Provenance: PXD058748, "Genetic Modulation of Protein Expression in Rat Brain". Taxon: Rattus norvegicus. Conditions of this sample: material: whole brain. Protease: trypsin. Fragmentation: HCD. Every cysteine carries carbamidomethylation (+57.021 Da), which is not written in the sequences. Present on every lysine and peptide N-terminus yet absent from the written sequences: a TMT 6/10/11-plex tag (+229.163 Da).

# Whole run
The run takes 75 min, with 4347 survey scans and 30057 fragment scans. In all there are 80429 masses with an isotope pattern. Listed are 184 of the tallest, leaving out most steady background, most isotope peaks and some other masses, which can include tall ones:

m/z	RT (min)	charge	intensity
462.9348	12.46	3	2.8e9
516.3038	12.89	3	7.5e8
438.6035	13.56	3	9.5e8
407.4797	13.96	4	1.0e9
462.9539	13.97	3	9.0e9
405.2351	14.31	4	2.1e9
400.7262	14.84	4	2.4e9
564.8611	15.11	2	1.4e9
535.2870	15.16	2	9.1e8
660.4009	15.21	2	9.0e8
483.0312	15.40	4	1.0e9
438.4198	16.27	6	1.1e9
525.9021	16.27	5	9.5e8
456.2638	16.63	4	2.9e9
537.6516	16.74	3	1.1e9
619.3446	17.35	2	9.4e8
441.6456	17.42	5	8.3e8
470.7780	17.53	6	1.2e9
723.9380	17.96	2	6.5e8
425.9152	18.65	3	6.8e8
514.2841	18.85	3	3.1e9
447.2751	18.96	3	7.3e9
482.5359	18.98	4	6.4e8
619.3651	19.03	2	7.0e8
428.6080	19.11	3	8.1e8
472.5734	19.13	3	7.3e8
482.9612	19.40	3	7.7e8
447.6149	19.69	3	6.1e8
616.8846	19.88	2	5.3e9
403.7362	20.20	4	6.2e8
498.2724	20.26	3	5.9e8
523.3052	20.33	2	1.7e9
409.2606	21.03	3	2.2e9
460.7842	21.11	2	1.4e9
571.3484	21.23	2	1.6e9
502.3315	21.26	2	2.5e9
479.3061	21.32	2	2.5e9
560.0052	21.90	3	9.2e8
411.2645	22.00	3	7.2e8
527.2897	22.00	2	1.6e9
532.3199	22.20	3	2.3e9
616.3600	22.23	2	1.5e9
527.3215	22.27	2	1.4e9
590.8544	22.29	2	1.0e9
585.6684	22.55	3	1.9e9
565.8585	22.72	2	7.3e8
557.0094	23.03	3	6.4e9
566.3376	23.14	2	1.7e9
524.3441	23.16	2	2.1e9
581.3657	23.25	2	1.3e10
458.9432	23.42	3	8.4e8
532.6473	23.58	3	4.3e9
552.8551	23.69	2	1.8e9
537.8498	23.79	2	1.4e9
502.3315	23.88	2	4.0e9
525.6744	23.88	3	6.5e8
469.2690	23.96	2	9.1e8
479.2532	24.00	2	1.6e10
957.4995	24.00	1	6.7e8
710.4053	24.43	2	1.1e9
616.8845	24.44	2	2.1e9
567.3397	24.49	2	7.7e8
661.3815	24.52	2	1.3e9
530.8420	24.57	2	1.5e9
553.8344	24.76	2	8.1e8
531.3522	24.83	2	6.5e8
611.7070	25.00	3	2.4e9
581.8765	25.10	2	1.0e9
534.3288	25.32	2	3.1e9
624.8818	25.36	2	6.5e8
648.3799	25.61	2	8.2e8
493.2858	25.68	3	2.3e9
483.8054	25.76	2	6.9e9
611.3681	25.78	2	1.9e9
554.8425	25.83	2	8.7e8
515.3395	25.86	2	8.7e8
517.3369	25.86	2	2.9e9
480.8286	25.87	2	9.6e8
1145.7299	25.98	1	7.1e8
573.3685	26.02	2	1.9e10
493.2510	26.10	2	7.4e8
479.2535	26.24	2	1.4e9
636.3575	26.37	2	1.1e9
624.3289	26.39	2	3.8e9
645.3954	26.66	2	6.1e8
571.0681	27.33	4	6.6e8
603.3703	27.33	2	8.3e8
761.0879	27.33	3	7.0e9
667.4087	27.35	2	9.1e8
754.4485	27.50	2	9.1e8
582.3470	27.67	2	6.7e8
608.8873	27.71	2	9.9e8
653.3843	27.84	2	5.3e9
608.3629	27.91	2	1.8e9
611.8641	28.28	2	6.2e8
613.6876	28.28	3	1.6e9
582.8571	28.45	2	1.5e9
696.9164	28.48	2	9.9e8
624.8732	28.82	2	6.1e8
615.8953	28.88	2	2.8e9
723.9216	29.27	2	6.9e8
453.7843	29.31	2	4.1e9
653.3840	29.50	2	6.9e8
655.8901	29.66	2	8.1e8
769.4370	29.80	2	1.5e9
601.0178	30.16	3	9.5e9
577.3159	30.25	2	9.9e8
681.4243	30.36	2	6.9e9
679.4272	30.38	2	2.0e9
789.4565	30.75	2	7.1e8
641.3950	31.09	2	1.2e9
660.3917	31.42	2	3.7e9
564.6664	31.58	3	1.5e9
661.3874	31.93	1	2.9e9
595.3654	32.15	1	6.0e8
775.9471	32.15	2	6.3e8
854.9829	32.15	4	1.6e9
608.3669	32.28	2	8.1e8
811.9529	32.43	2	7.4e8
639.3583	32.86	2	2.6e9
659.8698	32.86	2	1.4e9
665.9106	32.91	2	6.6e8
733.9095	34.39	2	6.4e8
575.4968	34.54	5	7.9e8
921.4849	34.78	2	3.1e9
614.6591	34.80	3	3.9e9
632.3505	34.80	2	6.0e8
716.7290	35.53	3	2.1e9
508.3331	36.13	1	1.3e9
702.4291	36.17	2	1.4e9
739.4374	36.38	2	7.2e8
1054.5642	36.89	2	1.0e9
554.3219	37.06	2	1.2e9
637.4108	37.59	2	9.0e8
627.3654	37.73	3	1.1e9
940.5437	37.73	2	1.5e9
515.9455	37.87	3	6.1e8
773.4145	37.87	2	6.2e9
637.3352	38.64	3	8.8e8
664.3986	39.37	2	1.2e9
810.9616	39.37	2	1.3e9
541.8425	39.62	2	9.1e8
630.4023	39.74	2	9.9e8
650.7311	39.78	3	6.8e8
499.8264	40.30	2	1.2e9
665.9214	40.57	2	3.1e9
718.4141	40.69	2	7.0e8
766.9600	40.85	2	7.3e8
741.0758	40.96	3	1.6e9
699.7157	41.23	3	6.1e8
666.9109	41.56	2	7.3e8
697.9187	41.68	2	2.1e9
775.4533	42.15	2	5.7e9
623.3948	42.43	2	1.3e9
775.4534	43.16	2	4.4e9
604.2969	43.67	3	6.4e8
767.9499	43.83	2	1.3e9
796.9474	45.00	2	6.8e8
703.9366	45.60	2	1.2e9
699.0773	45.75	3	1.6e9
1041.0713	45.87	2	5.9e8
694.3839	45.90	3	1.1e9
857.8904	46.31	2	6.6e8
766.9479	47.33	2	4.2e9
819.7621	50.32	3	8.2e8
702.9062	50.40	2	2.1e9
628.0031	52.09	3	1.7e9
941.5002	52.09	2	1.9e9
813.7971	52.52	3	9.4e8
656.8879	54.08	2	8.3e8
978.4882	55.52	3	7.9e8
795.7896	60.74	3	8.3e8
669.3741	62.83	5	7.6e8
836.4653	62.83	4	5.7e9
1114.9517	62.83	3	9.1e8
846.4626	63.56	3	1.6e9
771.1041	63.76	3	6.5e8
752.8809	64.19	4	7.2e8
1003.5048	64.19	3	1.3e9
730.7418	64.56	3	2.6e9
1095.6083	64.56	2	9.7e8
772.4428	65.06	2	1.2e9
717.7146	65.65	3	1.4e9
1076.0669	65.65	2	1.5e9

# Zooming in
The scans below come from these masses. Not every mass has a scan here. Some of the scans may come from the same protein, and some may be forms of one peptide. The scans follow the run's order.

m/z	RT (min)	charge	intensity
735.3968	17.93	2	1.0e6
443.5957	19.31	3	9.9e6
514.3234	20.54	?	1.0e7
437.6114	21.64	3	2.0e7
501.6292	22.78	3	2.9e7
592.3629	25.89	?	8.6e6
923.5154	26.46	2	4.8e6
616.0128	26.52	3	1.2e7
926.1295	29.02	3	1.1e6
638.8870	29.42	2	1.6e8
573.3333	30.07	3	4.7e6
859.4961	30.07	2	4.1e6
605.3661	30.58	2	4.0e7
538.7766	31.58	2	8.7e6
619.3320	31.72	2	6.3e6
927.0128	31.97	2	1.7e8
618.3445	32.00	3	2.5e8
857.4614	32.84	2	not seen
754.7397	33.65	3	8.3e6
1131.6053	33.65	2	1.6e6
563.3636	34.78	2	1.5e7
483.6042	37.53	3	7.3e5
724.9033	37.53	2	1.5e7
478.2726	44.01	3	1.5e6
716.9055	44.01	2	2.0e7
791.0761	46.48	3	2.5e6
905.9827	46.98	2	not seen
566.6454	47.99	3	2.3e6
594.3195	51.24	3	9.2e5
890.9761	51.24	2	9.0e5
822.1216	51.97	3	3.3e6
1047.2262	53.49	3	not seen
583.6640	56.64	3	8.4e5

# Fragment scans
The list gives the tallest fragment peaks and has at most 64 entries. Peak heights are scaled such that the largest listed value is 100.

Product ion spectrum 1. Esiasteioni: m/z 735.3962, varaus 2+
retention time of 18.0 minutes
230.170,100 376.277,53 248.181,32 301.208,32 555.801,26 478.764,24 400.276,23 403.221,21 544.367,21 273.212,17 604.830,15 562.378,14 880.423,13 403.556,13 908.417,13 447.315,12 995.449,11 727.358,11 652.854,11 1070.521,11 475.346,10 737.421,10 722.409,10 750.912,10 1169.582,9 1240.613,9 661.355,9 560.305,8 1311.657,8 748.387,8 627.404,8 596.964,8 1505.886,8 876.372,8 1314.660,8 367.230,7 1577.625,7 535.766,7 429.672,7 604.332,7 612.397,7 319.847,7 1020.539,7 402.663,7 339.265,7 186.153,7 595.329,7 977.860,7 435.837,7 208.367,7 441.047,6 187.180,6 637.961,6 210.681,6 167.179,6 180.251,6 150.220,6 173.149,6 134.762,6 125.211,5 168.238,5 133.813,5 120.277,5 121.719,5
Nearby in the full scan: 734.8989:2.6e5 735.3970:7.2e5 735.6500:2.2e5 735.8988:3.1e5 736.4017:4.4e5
Peptide: AVCTSCSVK
Chance of being right: 99%
Other contenders: none
Peak identities: 230.170 tag ion; 376.277 y1+; 301.208 b1+; 400.276 b2+; 544.367 y3-H2O+; 273.212 a1+; 562.378 y3+; 880.423 a6+; 908.417 b6+; 995.449 b7+; 1070.521 y7+; 475.346 y2+; 722.409 y4+; 1169.582 y8+; 661.355 b4+; 560.305 b3+; 748.387 b5+; 535.766 y7++

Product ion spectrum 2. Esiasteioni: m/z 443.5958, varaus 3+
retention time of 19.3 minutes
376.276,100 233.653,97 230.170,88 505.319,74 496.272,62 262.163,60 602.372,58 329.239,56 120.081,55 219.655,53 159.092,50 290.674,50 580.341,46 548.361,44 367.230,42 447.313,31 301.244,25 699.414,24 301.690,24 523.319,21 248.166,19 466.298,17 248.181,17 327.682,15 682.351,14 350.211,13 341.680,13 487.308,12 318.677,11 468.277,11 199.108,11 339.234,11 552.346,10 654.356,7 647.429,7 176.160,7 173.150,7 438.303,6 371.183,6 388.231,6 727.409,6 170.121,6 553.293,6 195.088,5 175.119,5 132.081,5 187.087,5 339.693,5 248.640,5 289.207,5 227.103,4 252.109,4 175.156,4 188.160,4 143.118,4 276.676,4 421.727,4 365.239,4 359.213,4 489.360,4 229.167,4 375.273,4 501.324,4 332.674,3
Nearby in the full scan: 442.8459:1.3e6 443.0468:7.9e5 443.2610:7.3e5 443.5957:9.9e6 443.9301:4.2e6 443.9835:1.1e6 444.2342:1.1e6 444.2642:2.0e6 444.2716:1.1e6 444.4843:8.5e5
Peptide: VHGGFPEK
Chance of being right: 90%
Other contenders: none
Peak identities: 376.276 y1+; 233.653 b2++; 230.170 tag ion; 505.319 y2+; 262.163 b3++; 602.372 y3+; 329.239 b1+; 120.081 imm F; 290.674 b4++; 580.341 b4+; 301.244 a1+; 699.414 a5+; 301.690 y3++; 523.319 b3+; 466.298 b2+; 487.308 y2-H2O+; 199.108 internal PE-CO; 552.346 a4+; 438.303 a2+; 727.409 b5+; 195.088 internal HG; 227.103 internal PE; 252.109 internal HGG

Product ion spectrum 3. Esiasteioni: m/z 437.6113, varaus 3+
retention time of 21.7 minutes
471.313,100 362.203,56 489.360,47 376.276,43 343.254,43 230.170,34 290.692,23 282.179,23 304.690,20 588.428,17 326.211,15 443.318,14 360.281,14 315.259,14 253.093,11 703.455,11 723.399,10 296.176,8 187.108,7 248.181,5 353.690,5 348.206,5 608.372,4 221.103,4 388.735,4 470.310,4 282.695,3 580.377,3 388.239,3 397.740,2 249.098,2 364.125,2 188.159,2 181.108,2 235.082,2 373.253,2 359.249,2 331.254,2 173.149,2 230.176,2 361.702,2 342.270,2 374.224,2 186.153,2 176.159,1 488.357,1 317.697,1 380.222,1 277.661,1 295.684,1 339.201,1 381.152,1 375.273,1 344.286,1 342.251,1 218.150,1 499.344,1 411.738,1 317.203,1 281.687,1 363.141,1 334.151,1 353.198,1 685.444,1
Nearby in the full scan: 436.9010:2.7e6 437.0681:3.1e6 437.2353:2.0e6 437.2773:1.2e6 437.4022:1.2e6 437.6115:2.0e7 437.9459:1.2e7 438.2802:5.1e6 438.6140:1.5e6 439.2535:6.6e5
Peptide: LQHDVLK
Chance of being right: 99%
Other contenders: none
Peak identities: 471.313 b2+; 362.203 b4++; 489.360 y2+; 376.276 y1+; 343.254 b1+; 230.170 tag ion; 304.690 b3++; 588.428 y3+; 443.318 a2+; 315.259 a1+; 253.093 internal HD; 703.455 y4+; 723.399 b4+; 296.176 b3-NH3++; 353.690 b4-NH3++; 608.372 b3+; 580.377 a3+; 359.249 y1-NH3+; 295.684 b3-H2O++; 381.152 internal QHD; 411.738 b5++; 353.198 b4-H2O++; 685.444 y4-H2O+

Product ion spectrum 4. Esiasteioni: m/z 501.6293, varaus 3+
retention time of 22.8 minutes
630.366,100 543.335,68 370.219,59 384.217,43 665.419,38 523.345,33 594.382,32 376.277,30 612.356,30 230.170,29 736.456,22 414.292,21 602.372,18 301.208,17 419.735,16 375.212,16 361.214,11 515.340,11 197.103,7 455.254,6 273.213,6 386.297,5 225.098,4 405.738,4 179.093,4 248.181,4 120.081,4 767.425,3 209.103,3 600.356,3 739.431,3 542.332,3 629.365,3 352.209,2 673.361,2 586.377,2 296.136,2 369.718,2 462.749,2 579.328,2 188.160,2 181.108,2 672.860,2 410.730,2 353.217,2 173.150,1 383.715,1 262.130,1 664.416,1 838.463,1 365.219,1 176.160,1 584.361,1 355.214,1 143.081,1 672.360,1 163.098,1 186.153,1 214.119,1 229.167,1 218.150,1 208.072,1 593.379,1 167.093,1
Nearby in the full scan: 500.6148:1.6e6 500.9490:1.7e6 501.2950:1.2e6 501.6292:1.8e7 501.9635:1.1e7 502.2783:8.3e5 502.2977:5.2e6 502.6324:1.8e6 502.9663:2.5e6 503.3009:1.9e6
Peptide: ALESHAAAFK
Chance of being right: 99%
Other contenders: none
Peak identities: 630.366 b4+; 543.335 b3+; 384.217 b5++; 665.419 y4+; 523.345 y2+; 594.382 y3+; 376.277 y1+; 612.356 b4-H2O+; 230.170 tag ion; 736.456 y5+; 414.292 b2+; 602.372 a4+; 301.208 b1+; 419.735 b6++; 375.212 b5-H2O++; 515.340 a3+; 197.103 internal SH-CO; 455.254 b7++; 273.213 a1+; 386.297 a2+; 225.098 internal SH; 120.081 imm F; 767.425 b5+; 209.103 internal HA; 739.431 a5+; 296.136 internal SHA; 181.108 internal HA-CO; 410.730 b6-H2O++; 838.463 b6+; 143.081 internal AA; 214.119 internal AAA

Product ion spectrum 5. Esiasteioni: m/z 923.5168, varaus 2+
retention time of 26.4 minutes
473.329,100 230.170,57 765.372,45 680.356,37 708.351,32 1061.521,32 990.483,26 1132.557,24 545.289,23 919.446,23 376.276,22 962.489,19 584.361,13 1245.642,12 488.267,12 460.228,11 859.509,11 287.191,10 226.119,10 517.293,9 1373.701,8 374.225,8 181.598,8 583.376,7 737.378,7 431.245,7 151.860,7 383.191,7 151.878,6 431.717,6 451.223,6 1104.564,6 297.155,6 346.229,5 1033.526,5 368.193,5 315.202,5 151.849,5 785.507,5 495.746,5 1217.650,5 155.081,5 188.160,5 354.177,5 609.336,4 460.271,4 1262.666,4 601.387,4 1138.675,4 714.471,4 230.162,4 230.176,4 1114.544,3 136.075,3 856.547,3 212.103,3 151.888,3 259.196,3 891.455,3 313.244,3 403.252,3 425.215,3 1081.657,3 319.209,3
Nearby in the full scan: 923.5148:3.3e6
Peptide: GSGGGYGPGAAALQPK
Chance of being right: 99%
Other contenders: none
Peak identities: 473.329 y2+; 230.170 tag ion; 765.372 b7+; 680.356 a6+; 708.351 b6+; 1061.521 b11+; 990.483 b10+; 1132.557 b12+; 545.289 b5+; 919.446 b9+; 376.276 y1+; 962.489 a10+; 584.361 y3-NH3+; 1245.642 b13+; 488.267 b4+; 287.191 b1+; 226.119 internal QP; 517.293 a5+; 1373.701 b14+; 374.225 b2+; 583.376 y3-H2O+; 737.378 a7+; 431.245 b3+; 1104.564 a12+; 297.155 internal PGAA; 346.229 a2+; 1033.526 a11+; 368.193 internal PGAAA; 785.507 y5+; 1217.650 a13+; 155.081 internal GP; 460.271 a4+; 601.387 y3+; 1138.675 y10+; 714.471 y4+; 1114.544 b12-H2O+; 136.075 imm Y; 856.547 y6+; 212.103 internal GPG; 259.196 a1+; 891.455 a9+; 403.252 a3+; 1081.657 y9+

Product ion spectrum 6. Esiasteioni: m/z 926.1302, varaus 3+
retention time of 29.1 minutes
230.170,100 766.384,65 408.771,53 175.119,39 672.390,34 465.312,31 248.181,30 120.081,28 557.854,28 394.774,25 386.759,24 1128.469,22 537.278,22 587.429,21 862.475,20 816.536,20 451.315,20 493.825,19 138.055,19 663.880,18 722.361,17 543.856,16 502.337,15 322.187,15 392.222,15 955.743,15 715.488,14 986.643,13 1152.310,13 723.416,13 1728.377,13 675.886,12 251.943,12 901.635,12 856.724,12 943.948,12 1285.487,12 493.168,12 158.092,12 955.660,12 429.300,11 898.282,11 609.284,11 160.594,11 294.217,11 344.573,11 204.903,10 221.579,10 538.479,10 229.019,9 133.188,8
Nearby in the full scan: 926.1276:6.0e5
Peptide: KQTLGQNDTGFSCDGTANTFR
Chance of being right: 99%
Other contenders: none
Peak identities: 230.170 tag ion; 766.384 y7+; 408.771 b3++; 175.119 y1+; 672.390 b8++; 465.312 b4++; 120.081 imm F; 557.854 b6++; 1128.469 y10+; 537.278 y4+; 587.429 b1+; 816.536 b3+; 493.825 b5++; 663.880 b8-NH3++; 322.187 y2+; 715.488 b2+; 986.643 b5+; 158.092 y1-NH3+; 294.217 b1++

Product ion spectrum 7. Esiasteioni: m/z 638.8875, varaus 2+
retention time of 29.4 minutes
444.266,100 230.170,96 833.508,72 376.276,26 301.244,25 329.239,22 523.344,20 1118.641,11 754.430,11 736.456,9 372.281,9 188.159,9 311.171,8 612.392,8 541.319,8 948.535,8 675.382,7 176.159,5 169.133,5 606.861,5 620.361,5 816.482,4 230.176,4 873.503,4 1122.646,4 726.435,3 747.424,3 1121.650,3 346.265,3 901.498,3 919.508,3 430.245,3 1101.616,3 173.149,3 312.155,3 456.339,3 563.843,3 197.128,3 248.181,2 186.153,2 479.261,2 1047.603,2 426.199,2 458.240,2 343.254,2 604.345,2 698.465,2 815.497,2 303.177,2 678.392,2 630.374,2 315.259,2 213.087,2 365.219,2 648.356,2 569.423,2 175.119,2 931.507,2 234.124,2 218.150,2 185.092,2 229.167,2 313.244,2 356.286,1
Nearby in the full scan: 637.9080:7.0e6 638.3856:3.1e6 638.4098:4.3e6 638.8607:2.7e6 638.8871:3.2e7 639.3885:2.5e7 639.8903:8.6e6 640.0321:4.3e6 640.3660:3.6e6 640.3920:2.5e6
Peptide: VDPVNFK
Chance of being right: 98%
Other contenders: none
Peak identities: 444.266 b2+; 230.170 tag ion; 833.508 y5+; 376.276 y1+; 301.244 a1+; 329.239 b1+; 523.344 y2+; 754.430 b5+; 736.456 y4+; 311.171 internal PVN; 541.319 b3+; 948.535 y6+; 169.133 internal PV-CO; 620.361 y3-NH3+; 816.482 y5-NH3+; 873.503 a6+; 726.435 a5+; 901.498 b6+; 312.155 internal DPV; 197.128 internal PV; 426.199 internal DPVN; 458.240 internal PVNF; 630.374 parent-NH3++; 213.087 internal DP; 931.507 y6-NH3+; 185.092 internal DP-CO

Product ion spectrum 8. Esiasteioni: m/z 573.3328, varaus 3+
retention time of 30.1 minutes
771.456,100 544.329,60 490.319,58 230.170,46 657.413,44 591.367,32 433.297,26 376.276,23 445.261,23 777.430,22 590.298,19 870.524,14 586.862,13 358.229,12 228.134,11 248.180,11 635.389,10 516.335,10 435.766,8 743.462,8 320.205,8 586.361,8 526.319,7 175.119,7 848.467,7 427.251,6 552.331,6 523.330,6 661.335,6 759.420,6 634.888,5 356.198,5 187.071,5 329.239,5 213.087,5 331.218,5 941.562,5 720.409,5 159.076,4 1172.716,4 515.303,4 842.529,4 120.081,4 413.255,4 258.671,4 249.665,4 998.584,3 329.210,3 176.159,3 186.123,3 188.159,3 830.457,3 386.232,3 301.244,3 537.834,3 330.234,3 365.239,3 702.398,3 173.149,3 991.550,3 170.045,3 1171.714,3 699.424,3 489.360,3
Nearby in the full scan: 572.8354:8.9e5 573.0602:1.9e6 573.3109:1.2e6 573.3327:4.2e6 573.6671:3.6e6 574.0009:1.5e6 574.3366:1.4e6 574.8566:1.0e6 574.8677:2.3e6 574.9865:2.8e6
Peptide: QSVLNVAGETGGK
Chance of being right: 99%
Other contenders: none
Peak identities: 771.456 b5+; 544.329 b3+; 490.319 y3+; 230.170 tag ion; 657.413 b4+; 591.367 y4+; 433.297 y2+; 376.276 y1+; 445.261 b2+; 777.430 y6+; 870.524 b6+; 358.229 b1+; 228.134 internal LN; 516.335 a3+; 743.462 a5+; 526.319 b3-H2O+; 848.467 y7+; 427.251 b2-H2O+; 759.420 y6-H2O+; 187.071 internal GE; 941.562 b7+; 720.409 y5+; 159.076 internal TG; 842.529 a6+; 998.584 b8+; 830.457 y7-H2O+; 330.234 a1+; 702.398 y5-H2O+

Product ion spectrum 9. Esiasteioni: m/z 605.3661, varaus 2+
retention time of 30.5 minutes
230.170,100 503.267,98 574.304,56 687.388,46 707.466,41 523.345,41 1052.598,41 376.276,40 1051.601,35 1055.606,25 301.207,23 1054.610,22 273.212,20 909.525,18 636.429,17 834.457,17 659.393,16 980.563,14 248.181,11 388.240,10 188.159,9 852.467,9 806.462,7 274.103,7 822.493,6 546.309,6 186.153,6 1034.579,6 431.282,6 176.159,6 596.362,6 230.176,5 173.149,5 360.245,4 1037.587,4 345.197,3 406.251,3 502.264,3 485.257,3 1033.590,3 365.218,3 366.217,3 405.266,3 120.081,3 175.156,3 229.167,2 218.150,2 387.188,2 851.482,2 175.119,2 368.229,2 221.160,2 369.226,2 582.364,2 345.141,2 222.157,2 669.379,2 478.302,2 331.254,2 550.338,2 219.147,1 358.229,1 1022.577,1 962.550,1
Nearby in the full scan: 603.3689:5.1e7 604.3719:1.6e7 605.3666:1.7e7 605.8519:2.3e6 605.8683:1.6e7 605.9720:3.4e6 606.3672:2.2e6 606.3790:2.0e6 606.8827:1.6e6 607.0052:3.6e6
Peptide: ASDALFK
Chance of being right: 99%
Other contenders: none
Peak identities: 230.170 tag ion; 503.267 b3+; 574.304 b4+; 687.388 b5+; 707.466 y4+; 523.345 y2+; 376.276 y1+; 301.207 b1+; 273.212 a1+; 909.525 y6+; 636.429 y3+; 834.457 b6+; 659.393 a5+; 388.240 b2+; 806.462 a6+; 274.103 internal SDA; 822.493 y5+; 546.309 a4+; 596.362 parent-H2O++; 360.245 a2+; 485.257 b3-H2O+; 120.081 imm F; 387.188 internal SDAL; 669.379 b5-H2O+

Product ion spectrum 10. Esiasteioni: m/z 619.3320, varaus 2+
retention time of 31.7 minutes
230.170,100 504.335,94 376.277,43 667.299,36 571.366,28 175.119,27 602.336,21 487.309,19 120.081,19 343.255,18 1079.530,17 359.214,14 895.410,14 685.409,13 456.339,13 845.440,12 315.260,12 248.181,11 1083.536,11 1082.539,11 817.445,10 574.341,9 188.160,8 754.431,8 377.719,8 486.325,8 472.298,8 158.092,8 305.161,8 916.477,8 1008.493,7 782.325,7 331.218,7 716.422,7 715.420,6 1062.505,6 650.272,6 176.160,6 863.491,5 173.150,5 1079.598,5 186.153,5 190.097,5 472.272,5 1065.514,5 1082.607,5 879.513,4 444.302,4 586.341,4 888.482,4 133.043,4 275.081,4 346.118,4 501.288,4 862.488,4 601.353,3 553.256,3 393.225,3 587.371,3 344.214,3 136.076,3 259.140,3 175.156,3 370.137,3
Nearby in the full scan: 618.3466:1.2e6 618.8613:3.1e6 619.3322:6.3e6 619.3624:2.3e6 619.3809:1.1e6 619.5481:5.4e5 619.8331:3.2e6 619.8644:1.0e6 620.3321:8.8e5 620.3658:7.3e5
Peptide: LIDNCAFR
Chance of being right: 99%
Other contenders: none
Peak identities: 230.170 tag ion; 667.299 y5+; 571.366 b3+; 175.119 y1+; 120.081 imm F; 343.255 b1+; 895.410 y7+; 685.409 b4+; 456.339 b2+; 845.440 b5+; 315.260 a1+; 817.445 a5+; 158.092 y1-NH3+; 305.161 y2-NH3+; 916.477 b6+; 782.325 y6+; 650.272 y5-NH3+; 888.482 a6+; 133.043 imm C(cam); 346.118 internal NCA; 553.256 y4+; 393.225 y3+

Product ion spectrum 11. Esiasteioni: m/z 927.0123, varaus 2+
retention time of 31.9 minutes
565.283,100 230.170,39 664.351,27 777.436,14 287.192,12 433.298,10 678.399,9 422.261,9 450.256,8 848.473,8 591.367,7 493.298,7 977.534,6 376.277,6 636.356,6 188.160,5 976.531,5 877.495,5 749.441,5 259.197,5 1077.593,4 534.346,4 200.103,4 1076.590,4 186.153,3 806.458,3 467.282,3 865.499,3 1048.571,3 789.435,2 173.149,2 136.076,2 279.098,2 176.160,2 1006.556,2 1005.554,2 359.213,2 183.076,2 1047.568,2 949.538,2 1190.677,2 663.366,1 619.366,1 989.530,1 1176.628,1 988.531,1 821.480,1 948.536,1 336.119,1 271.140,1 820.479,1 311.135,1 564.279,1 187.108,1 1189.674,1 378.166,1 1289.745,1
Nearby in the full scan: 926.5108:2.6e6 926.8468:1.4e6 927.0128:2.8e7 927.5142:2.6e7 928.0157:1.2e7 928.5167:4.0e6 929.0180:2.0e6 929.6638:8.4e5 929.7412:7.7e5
Peptide: GYDVIAQAQSGTGK
Chance of being right: 99%
Other contenders: none
Peak identities: 565.283 b3+; 230.170 tag ion; 664.351 b4+; 777.436 b5+; 287.192 b1+; 433.298 y2+; 678.399 y5+; 422.261 a2+; 450.256 b2+; 848.473 b6+; 591.367 y4+; 376.277 y1+; 636.356 y11-NH3++; 976.531 b7+; 877.495 y7+; 749.441 a5+; 259.197 a1+; 1077.593 y9+ 13C; 534.346 y3+; 200.103 internal AQ; 1076.590 y9+; 806.458 y6+; 789.435 y6-NH3+; 136.076 imm Y; 279.098 internal YD; 1006.556 y8+ 13C; 1005.554 y8+; 1047.568 b8+; 989.530 y8-NH3+ 13C; 988.531 y8-NH3+; 948.536 a7+; 271.140 internal AQA; 820.479 a6+; 1189.674 y10+; 378.166 internal YDV

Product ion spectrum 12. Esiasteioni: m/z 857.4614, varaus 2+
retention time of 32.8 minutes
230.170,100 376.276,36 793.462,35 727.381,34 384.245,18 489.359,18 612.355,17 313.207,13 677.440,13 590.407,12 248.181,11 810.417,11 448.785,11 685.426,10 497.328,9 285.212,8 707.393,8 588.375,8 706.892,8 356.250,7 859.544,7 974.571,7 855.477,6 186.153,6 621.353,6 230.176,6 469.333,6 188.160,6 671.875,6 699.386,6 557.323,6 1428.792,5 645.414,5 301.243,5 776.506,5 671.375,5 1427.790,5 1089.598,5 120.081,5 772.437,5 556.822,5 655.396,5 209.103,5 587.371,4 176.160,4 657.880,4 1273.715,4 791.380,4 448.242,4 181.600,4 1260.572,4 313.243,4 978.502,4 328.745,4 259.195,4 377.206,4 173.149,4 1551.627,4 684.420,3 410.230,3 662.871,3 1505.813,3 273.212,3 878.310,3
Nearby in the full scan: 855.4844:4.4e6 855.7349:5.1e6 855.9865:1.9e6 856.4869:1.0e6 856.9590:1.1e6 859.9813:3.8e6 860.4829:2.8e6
Peptide: M[Oxidation]ALDDM[Oxidation]VSTLK
Chance of being right: 99%
Other contenders: none
Peak identities: 230.170 tag ion; 376.276 y1+; 727.381 b5-CH4SO+; 384.245 b2-CH4SO+; 489.359 y2+; 612.355 b4-CH4SO+; 677.440 y4+; 590.407 y3+; 497.328 b3-CH4SO+; 859.544 y6-CH4SO+; 974.571 y7-CH4SO+; 776.506 y5+; 1089.598 y8-CH4SO+; 1273.715 y10-CH4SO+; 791.380 b5+; 448.242 b2+; 377.206 b1+

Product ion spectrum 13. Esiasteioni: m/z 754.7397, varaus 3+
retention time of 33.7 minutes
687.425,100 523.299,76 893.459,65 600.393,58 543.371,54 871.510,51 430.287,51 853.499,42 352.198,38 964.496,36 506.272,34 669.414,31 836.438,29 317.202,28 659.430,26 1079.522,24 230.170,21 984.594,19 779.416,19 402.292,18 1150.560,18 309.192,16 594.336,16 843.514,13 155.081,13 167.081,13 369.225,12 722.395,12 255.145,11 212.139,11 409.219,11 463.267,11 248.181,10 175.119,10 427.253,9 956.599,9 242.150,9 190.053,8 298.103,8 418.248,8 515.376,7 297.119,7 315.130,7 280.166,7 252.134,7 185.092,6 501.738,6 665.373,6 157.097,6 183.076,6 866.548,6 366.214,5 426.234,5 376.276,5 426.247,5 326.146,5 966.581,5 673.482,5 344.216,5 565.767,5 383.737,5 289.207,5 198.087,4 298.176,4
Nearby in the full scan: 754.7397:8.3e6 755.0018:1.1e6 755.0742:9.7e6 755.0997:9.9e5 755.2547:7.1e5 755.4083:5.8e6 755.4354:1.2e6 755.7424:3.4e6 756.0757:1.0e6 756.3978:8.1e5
Peptide: SIIGSPSLQADAGGGGAAPGPPR
Chance of being right: 99%
Other contenders: none
Peak identities: 687.425 b5+; 523.299 y5+; 893.459 y11+; 600.393 b4+; 543.371 b3+; 871.510 b7+; 430.287 b2+; 853.499 b7-H2O+; 352.198 y3-NH3+; 964.496 y12+; 506.272 y5-NH3+; 669.414 b5-H2O+; 836.438 y10+; 317.202 b1+; 659.430 a5+; 1079.522 y13+; 230.170 tag ion; 984.594 b8+; 779.416 y9+; 402.292 a2+; 1150.560 y14+; 594.336 y6+; 843.514 a7+; 155.081 internal PG; 167.081 internal SP-H2O; 369.225 y3+; 722.395 y8+; 255.145 y2-NH3+; 409.219 y4-NH3+; 175.119 y1+; 956.599 a8+; 242.150 internal LQ; 515.376 a3+; 315.130 internal QAD; 280.166 internal PSL-H2O; 252.134 internal PGP; 185.092 internal SP; 665.373 y7+; 157.097 internal SP-CO; 426.234 internal PSLQ; 426.247 y4+; 966.581 b8-H2O+; 289.207 a1+; 298.176 internal PSL

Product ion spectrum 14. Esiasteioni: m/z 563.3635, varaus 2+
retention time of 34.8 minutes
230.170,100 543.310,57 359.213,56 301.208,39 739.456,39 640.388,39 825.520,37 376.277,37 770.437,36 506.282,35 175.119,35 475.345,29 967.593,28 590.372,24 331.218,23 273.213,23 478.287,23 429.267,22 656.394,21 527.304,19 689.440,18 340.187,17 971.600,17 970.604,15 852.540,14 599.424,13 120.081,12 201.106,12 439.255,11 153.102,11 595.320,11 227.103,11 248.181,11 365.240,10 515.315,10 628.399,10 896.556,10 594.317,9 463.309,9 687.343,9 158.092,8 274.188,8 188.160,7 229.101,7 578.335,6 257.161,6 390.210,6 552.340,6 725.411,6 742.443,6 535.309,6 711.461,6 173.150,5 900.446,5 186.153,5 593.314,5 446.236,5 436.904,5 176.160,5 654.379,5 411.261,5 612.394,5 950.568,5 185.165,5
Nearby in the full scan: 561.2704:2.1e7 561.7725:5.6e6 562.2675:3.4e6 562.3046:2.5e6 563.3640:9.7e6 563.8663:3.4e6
Peptide: APELVLVR
Chance of being right: 99%
Other contenders: none
Peak identities: 230.170 tag ion; 301.208 b1+; 739.456 b5+; 640.388 b4+; 825.520 y7+; 175.119 y1+; 273.213 a1+; 527.304 b3+; 340.187 internal PEL; 852.540 b6+; 599.424 y5+; 439.255 internal PELV; 158.092 y1-NH3+; 274.188 y2+; 257.161 y2-NH3+; 552.340 internal PELVL; 711.461 a5+; 612.394 a4+

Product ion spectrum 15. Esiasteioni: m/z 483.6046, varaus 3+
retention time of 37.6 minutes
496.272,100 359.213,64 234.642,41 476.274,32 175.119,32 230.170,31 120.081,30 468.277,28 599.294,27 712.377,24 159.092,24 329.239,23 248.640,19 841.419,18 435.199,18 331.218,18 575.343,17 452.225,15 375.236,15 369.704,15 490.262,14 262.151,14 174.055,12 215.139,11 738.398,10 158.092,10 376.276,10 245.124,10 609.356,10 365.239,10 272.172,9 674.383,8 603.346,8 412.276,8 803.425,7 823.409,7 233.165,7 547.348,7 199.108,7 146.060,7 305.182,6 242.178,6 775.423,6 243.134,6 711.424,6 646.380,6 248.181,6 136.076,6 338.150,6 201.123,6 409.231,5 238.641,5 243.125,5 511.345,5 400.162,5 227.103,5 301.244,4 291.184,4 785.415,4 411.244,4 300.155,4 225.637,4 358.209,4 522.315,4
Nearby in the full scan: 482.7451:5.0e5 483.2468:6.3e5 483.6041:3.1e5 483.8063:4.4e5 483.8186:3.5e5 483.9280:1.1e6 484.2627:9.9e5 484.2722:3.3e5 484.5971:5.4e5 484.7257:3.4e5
Peptide: VM[Oxidation]VAEALDISR
Chance of being right: 99%
Other contenders: none
Peak identities: 476.274 b2+; 175.119 y1+; 230.170 tag ion; 329.239 b1+; 575.343 b3+; 375.236 y3+; 490.262 y4+; 262.151 y2+; 158.092 y1-NH3+; 245.124 y2-NH3+; 674.383 y6+; 603.346 y5+; 412.276 b2-CH4SO+; 803.425 y7+; 547.348 a3+; 775.423 b5+; 711.424 b5-CH4SO+; 646.380 b4+; 511.345 b3-CH4SO+; 301.244 a1+; 785.415 y7-H2O+; 300.155 internal VAE; 358.209 y3-NH3+

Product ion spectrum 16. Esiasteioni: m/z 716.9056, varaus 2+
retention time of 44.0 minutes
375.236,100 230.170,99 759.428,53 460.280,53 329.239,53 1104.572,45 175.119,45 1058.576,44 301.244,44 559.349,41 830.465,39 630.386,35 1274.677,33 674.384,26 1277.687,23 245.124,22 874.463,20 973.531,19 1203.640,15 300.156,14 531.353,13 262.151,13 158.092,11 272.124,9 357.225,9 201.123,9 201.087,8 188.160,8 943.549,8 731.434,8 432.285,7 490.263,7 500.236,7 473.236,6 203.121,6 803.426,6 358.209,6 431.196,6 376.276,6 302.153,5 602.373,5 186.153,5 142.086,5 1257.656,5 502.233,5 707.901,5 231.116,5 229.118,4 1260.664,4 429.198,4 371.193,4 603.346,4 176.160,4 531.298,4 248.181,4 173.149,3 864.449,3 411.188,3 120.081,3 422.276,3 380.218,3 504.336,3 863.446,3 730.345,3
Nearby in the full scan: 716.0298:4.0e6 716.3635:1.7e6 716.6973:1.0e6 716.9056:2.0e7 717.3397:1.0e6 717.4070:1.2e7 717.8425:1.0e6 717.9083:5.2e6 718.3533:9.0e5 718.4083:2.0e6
Relative to scan 15, this peptide measures about 16.00 Da lighter. Shared peaks include that scan's b1+, y1+, y2+, y3+, y4+, y5+, y6+ and y7+. Shifted by that mass: that scan's b2+ to 460.280, b3+ to 559.349, b4+ to 630.386, b5+ to 759.428.
Peptide: VMVAEALDISR
Chance of being right: 99%
Other contenders: none
Peak identities: 375.236 y3+; 230.170 tag ion; 759.428 b5+; 460.280 b2+; 329.239 b1+; 1104.572 y10+; 175.119 y1+; 1058.576 b8+; 301.244 a1+; 559.349 b3+; 830.465 b6+; 630.386 b4+; 674.384 y6+; 245.124 y2-NH3+; 874.463 y8+; 973.531 y9+; 300.156 internal VAE; 531.353 a3+; 262.151 y2+; 158.092 y1-NH3+; 272.124 internal AEA; 357.225 y3-H2O+; 201.123 internal IS; 201.087 internal AE; 943.549 b7+; 731.434 a5+; 432.285 a2+; 490.263 y4+; 473.236 y4-NH3+; 203.121 internal MV-CO; 803.426 y7+; 358.209 y3-NH3+; 431.196 internal MVAE; 302.153 internal MVA; 707.901 parent-H2O++; 231.116 internal MV; 229.118 internal LD; 429.198 internal EALD; 371.193 internal VAEA; 603.346 y5+

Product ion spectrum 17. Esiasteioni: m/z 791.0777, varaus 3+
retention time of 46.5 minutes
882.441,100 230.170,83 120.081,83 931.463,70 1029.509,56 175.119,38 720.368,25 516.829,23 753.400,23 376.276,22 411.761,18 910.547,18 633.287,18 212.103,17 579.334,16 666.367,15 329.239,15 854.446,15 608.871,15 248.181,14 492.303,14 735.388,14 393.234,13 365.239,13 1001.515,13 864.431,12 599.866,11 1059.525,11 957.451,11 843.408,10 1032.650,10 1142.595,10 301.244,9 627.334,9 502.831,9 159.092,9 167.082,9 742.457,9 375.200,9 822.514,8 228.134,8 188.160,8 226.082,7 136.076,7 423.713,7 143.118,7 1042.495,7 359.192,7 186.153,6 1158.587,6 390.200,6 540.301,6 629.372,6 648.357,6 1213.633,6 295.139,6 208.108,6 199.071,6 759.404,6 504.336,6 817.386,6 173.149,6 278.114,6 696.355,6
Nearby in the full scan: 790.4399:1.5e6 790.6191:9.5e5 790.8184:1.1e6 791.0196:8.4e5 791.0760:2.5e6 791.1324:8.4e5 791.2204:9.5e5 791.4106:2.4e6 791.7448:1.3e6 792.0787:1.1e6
Peptide: VYSSSEFLAVQPNPTFAER
Chance of being right: 99%
Other contenders: none
Peak identities: 882.441 b6+; 230.170 tag ion; 120.081 imm F; 931.463 y8+; 1029.509 b7+; 175.119 y1+; 720.368 y6+; 753.400 b5+; 212.103 internal PN; 579.334 b3+; 666.367 b4+; 329.239 b1+; 854.446 a6+; 492.303 b2+; 735.388 b5-H2O+; 1001.515 a7+; 864.431 b6-H2O+; 1059.525 y9+; 1142.595 b8+; 301.244 a1+; 375.200 y3+; 228.134 internal VQ; 136.076 imm Y; 1042.495 y9-NH3+; 1158.587 y10+; 390.200 internal EFL; 648.357 b4-H2O+; 1213.633 b9+; 817.386 y7-NH3+

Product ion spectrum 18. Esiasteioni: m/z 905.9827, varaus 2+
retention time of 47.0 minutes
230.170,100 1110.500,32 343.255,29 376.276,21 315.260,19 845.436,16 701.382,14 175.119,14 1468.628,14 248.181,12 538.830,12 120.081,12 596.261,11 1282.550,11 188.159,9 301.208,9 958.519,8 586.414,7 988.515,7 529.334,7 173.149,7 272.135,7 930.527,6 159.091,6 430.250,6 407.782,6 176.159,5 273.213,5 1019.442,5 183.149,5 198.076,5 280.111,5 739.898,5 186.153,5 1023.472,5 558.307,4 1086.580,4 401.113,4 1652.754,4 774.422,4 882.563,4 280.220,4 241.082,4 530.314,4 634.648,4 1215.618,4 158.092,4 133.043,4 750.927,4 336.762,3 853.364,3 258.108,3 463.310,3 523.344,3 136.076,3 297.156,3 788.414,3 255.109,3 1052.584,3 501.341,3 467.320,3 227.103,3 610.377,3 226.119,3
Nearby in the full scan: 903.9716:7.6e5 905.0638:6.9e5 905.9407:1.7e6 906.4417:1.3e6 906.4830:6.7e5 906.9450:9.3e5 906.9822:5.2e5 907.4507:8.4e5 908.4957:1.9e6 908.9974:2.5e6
Peptide: AEQWCDVGIFK
Chance of being right: 90%
Other contenders: none
Peak identities: 230.170 tag ion; 376.276 y1+; 120.081 imm F; 301.208 b1+; 159.091 imm W; 430.250 b2+; 273.213 a1+; 1019.442 b6+; 558.307 b3+; 530.314 a3+; 133.043 imm C(cam); 523.344 y2+

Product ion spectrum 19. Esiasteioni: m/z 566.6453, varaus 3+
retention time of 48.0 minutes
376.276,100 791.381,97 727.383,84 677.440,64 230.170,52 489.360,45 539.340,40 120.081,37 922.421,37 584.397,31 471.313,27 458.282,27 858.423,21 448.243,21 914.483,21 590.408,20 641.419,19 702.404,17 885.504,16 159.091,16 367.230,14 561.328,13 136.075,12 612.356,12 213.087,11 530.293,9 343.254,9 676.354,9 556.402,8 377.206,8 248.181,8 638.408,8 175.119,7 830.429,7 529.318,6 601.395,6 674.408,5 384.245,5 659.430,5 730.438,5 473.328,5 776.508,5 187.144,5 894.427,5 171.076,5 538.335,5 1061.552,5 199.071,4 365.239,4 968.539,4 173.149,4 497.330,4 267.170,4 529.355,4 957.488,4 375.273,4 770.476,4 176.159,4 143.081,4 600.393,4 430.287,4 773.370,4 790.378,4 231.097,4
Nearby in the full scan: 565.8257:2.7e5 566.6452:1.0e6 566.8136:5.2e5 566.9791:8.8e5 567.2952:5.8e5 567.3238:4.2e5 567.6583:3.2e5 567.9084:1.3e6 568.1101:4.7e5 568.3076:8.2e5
Relative to scan 12, the neutral mass is about 15.99 Da lighter. The peaks in common include that scan's b1+, b2+, b5+, y1+, y2+, y3+, y4+ and y5+.
Peptide: M[Oxidation]ALDDMVSTLK
Chance of being right: 99%
Other contenders: none
Peak identities: 376.276 y1+; 791.381 b5+; 727.383 b5-CH4SO+; 677.440 y4+; 230.170 tag ion; 489.360 y2+; 922.421 b6+; 858.423 b6-CH4SO+; 448.243 b2+; 590.408 y3+; 561.328 b3+; 612.356 b4-CH4SO+; 676.354 b4+; 377.206 b1+; 384.245 b2-CH4SO+; 659.430 y4-H2O+; 776.508 y5+; 894.427 a6+; 497.330 b3-CH4SO+; 957.488 b7-CH4SO+; 773.370 b5-H2O+

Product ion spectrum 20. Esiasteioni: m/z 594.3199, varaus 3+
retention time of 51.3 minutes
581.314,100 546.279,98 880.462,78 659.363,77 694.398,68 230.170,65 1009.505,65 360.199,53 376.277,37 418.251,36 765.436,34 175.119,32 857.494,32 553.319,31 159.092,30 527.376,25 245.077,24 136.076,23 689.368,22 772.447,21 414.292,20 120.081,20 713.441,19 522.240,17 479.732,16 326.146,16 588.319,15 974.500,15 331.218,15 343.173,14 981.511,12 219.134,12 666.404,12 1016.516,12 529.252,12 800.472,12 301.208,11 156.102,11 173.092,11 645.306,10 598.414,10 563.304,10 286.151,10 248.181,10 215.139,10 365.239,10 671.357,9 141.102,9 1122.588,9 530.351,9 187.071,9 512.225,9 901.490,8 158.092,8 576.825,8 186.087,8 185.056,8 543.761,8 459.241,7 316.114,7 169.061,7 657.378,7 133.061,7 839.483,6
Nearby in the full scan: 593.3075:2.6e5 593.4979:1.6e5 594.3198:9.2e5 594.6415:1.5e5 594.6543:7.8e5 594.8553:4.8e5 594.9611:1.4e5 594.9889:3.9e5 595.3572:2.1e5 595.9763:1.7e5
Peptide: TSYLADEILWGQR
Chance of being right: 99%
Other contenders: none
Peak identities: 581.314 b3+; 546.279 y4+; 880.462 b6+; 659.363 y5+; 694.398 b4+; 230.170 tag ion; 1009.505 b7+; 360.199 y3+; 418.251 b2+; 765.436 b5+; 175.119 y1+; 553.319 a3+; 159.092 imm W; 245.077 internal DE; 136.076 imm Y; 772.447 y6+; 588.319 parent-H2O+++; 331.218 b1+; 343.173 y3-NH3+; 981.511 a7+; 666.404 a4+; 1016.516 y8+; 529.252 y4-NH3+; 563.304 b3-H2O+; 286.151 y2-NH3+; 1122.588 b8+; 187.071 internal AD; 901.490 y7+; 158.092 y1-NH3+; 186.087 internal GQ; 316.114 internal ADE

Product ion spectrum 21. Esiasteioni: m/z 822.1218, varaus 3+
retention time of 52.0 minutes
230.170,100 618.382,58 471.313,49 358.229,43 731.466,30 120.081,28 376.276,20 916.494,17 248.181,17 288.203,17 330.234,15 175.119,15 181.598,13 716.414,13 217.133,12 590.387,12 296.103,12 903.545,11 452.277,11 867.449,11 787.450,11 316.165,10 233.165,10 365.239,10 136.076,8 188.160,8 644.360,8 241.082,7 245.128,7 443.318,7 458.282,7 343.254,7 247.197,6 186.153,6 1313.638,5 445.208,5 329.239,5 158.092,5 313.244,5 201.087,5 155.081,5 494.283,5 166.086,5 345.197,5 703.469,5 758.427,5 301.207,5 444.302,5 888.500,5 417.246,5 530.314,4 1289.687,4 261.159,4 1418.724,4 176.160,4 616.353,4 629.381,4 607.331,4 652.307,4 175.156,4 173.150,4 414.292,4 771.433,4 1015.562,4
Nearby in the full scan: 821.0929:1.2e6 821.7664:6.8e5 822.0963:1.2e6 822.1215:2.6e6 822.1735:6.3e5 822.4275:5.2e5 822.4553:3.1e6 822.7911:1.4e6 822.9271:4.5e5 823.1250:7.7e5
Peptide: QLFIPFAEAEADKEELR
Chance of being right: 99%
Other contenders: none
Peak identities: 230.170 tag ion; 618.382 b3+; 471.313 b2+; 358.229 b1+; 731.466 b4+; 120.081 imm F; 288.203 y2+; 330.234 a1+; 175.119 y1+; 217.133 internal PF-CO; 590.387 a3+; 903.545 y5+; 452.277 y5++; 867.449 y13++; 316.165 internal PFA; 233.165 internal LF-CO; 245.128 internal PF; 443.318 a2+; 445.208 internal PFAE; 158.092 y1-NH3+; 201.087 internal AE; 703.469 a4+; 417.246 y3+; 1289.687 y9+; 261.159 internal LF; 1418.724 y10+; 616.353 internal KEE; 1015.562 b14-H2O++

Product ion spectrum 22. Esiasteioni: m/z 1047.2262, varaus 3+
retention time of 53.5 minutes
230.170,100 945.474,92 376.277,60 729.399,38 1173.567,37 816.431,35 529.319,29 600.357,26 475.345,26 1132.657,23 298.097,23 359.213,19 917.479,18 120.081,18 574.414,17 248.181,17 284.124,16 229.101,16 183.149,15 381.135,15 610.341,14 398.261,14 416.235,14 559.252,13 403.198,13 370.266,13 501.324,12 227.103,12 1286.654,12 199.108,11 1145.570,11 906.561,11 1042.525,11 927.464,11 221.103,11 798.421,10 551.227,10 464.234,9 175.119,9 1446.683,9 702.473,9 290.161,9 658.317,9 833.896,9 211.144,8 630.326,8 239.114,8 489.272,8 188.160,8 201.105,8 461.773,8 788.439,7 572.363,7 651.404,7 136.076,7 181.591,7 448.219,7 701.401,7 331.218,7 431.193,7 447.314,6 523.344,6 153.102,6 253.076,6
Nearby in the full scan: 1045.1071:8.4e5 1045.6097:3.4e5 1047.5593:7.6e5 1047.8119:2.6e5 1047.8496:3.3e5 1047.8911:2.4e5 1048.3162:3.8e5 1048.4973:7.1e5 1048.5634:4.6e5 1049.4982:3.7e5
Peptide: EGLAESEPMICHTLPLPEGFQVVK
Chance of being right: 99%
Other contenders: none
Peak identities: 230.170 tag ion; 945.474 b7+; 376.277 y1+; 729.399 b5+; 1173.567 b9+; 816.431 b6+; 529.319 b3+; 600.357 b4+; 475.345 y2+; 1132.657 y8+; 298.097 internal CH; 359.213 b1+; 917.479 a7+; 120.081 imm F; 574.414 y3+; 284.124 internal PEG; 229.101 internal PM; 183.149 internal LP-CO; 416.235 b2+; 559.252 internal PEGFQ; 501.324 a3+; 227.103 internal EP; 1286.654 b10+; 199.108 internal EP-CO; 1145.570 a9+; 906.561 y6+; 1042.525 b8+; 927.464 b7-H2O+; 221.103 internal HT-H2O; 798.421 b6-H2O+; 1446.683 b11+; 702.473 y4+; 658.317 internal PEGFQV; 833.896 b13-H2O++; 211.144 internal LP; 239.114 internal HT; 201.105 internal PM-CO; 788.439 a6+; 572.363 a4+; 701.401 a5+; 331.218 a1+; 431.193 internal PEGF

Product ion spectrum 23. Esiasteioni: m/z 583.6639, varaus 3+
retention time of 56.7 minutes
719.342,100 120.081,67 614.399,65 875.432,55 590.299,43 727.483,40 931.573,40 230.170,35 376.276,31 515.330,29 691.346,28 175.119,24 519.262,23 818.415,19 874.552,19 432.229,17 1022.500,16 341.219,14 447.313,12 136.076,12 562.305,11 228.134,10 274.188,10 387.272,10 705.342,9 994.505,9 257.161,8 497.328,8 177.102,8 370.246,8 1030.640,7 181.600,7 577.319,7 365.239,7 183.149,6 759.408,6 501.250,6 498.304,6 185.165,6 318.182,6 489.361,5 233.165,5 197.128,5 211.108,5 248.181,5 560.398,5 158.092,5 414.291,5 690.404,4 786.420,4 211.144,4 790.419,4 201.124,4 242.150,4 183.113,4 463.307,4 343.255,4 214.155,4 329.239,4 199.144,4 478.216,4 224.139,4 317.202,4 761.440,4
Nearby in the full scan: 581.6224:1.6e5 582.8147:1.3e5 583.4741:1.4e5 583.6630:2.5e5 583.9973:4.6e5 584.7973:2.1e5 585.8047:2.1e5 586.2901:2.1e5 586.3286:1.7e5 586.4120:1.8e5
Peptide: SDSAEVGFIVQLVR
Chance of being right: 99%
Other contenders: none
Peak identities: 719.342 b5+; 120.081 imm F; 614.399 y5+; 875.432 b7+; 590.299 b4+; 727.483 y6+; 931.573 y8+; 230.170 tag ion; 515.330 y4+; 691.346 a5+; 175.119 y1+; 519.262 b3+; 818.415 b6+; 874.552 y7+; 432.229 b2+; 1022.500 b8+; 341.219 internal IVQ; 562.305 a4+; 228.134 internal VQ; 274.188 y2+; 387.272 y3+; 994.505 a8+; 257.161 y2-NH3+; 370.246 y3-NH3+; 1030.640 y9+; 501.250 b3-H2O+; 498.304 y4-NH3+; 318.182 internal GFI; 158.092 y1-NH3+; 790.419 a6+; 242.150 internal QL; 214.155 internal QL-CO; 317.202 b1+

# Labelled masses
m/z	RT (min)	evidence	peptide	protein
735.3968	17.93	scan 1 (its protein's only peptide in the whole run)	AVCTSCSVK	Spire2 (rests on one peptide)
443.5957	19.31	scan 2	VHGGFPEK	Patj
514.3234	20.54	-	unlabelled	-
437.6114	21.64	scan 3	LQHDVLK	Micu1
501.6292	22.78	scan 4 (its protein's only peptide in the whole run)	ALESHAAAFK	Mogs (rests on one peptide)
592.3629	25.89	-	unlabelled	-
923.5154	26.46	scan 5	GSGGGYGPGAAALQPK	Wipf2
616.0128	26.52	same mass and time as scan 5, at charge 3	GSGGGYGPGAAALQPK	Wipf2
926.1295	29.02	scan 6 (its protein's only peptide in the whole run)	KQTLGQNDTGFSCDGTANTFR	Btbd1 (rests on one peptide)
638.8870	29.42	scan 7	VDPVNFK	Hba1 (or a close relative)
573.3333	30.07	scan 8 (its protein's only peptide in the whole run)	QSVLNVAGETGGK	Slc6a17 (rests on one peptide)
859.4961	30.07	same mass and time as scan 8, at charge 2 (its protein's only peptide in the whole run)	QSVLNVAGETGGK	Slc6a17 (rests on one peptide)
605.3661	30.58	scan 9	ASDALFK	Bcap29
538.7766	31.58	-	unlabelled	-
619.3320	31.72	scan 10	LIDNCAFR	Phkg2
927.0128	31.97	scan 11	GYDVIAQAQSGTGK	Eif4a2
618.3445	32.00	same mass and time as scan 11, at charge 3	GYDVIAQAQSGTGK	Eif4a2
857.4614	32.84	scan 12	M[Oxidation]ALDDM[Oxidation]VSTLK	Cct3
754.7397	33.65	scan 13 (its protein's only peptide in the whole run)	SIIGSPSLQADAGGGGAAPGPPR	Syngap1 (or a close relative) (rests on one peptide)
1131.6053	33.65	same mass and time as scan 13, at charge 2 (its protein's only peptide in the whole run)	SIIGSPSLQADAGGGGAAPGPPR	Syngap1 (or a close relative) (rests on one peptide)
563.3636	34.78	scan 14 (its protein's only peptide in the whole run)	APELVLVR	Plcd3 (rests on one peptide)
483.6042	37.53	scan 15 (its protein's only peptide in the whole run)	VM[Oxidation]VAEALDISR	Suclg2 (rests on one peptide)
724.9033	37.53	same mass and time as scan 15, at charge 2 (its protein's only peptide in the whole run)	VM[Oxidation]VAEALDISR	Suclg2 (rests on one peptide)
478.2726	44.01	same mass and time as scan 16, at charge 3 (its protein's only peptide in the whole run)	VMVAEALDISR	Suclg2 (rests on one peptide)
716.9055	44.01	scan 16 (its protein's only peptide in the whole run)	VMVAEALDISR	Suclg2 (rests on one peptide)
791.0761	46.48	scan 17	VYSSSEFLAVQPNPTFAER	Mast3
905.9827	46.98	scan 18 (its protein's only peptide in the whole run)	AEQWCDVGIFK	Hcfc2 (rests on one peptide)
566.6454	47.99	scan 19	M[Oxidation]ALDDMVSTLK	Cct3
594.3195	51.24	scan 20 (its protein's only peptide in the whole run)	TSYLADEILWGQR	Kcnj11 (rests on one peptide)
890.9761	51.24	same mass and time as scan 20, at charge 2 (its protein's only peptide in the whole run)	TSYLADEILWGQR	Kcnj11 (rests on one peptide)
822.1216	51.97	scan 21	QLFIPFAEAEADKEELR	Chml
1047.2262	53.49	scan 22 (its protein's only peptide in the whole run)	EGLAESEPMICHTLPLPEGFQVVK	Ctcf (rests on one peptide)
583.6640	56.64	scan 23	SDSAEVGFIVQLVR	Mast3

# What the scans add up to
- Scans 17 and 23: 2 peptides of non-specific serine/threonine protein kinase (Mast3, A0A8I6A5R8). These scans cover residues 288-301 and 738-756 of its 1330 residues.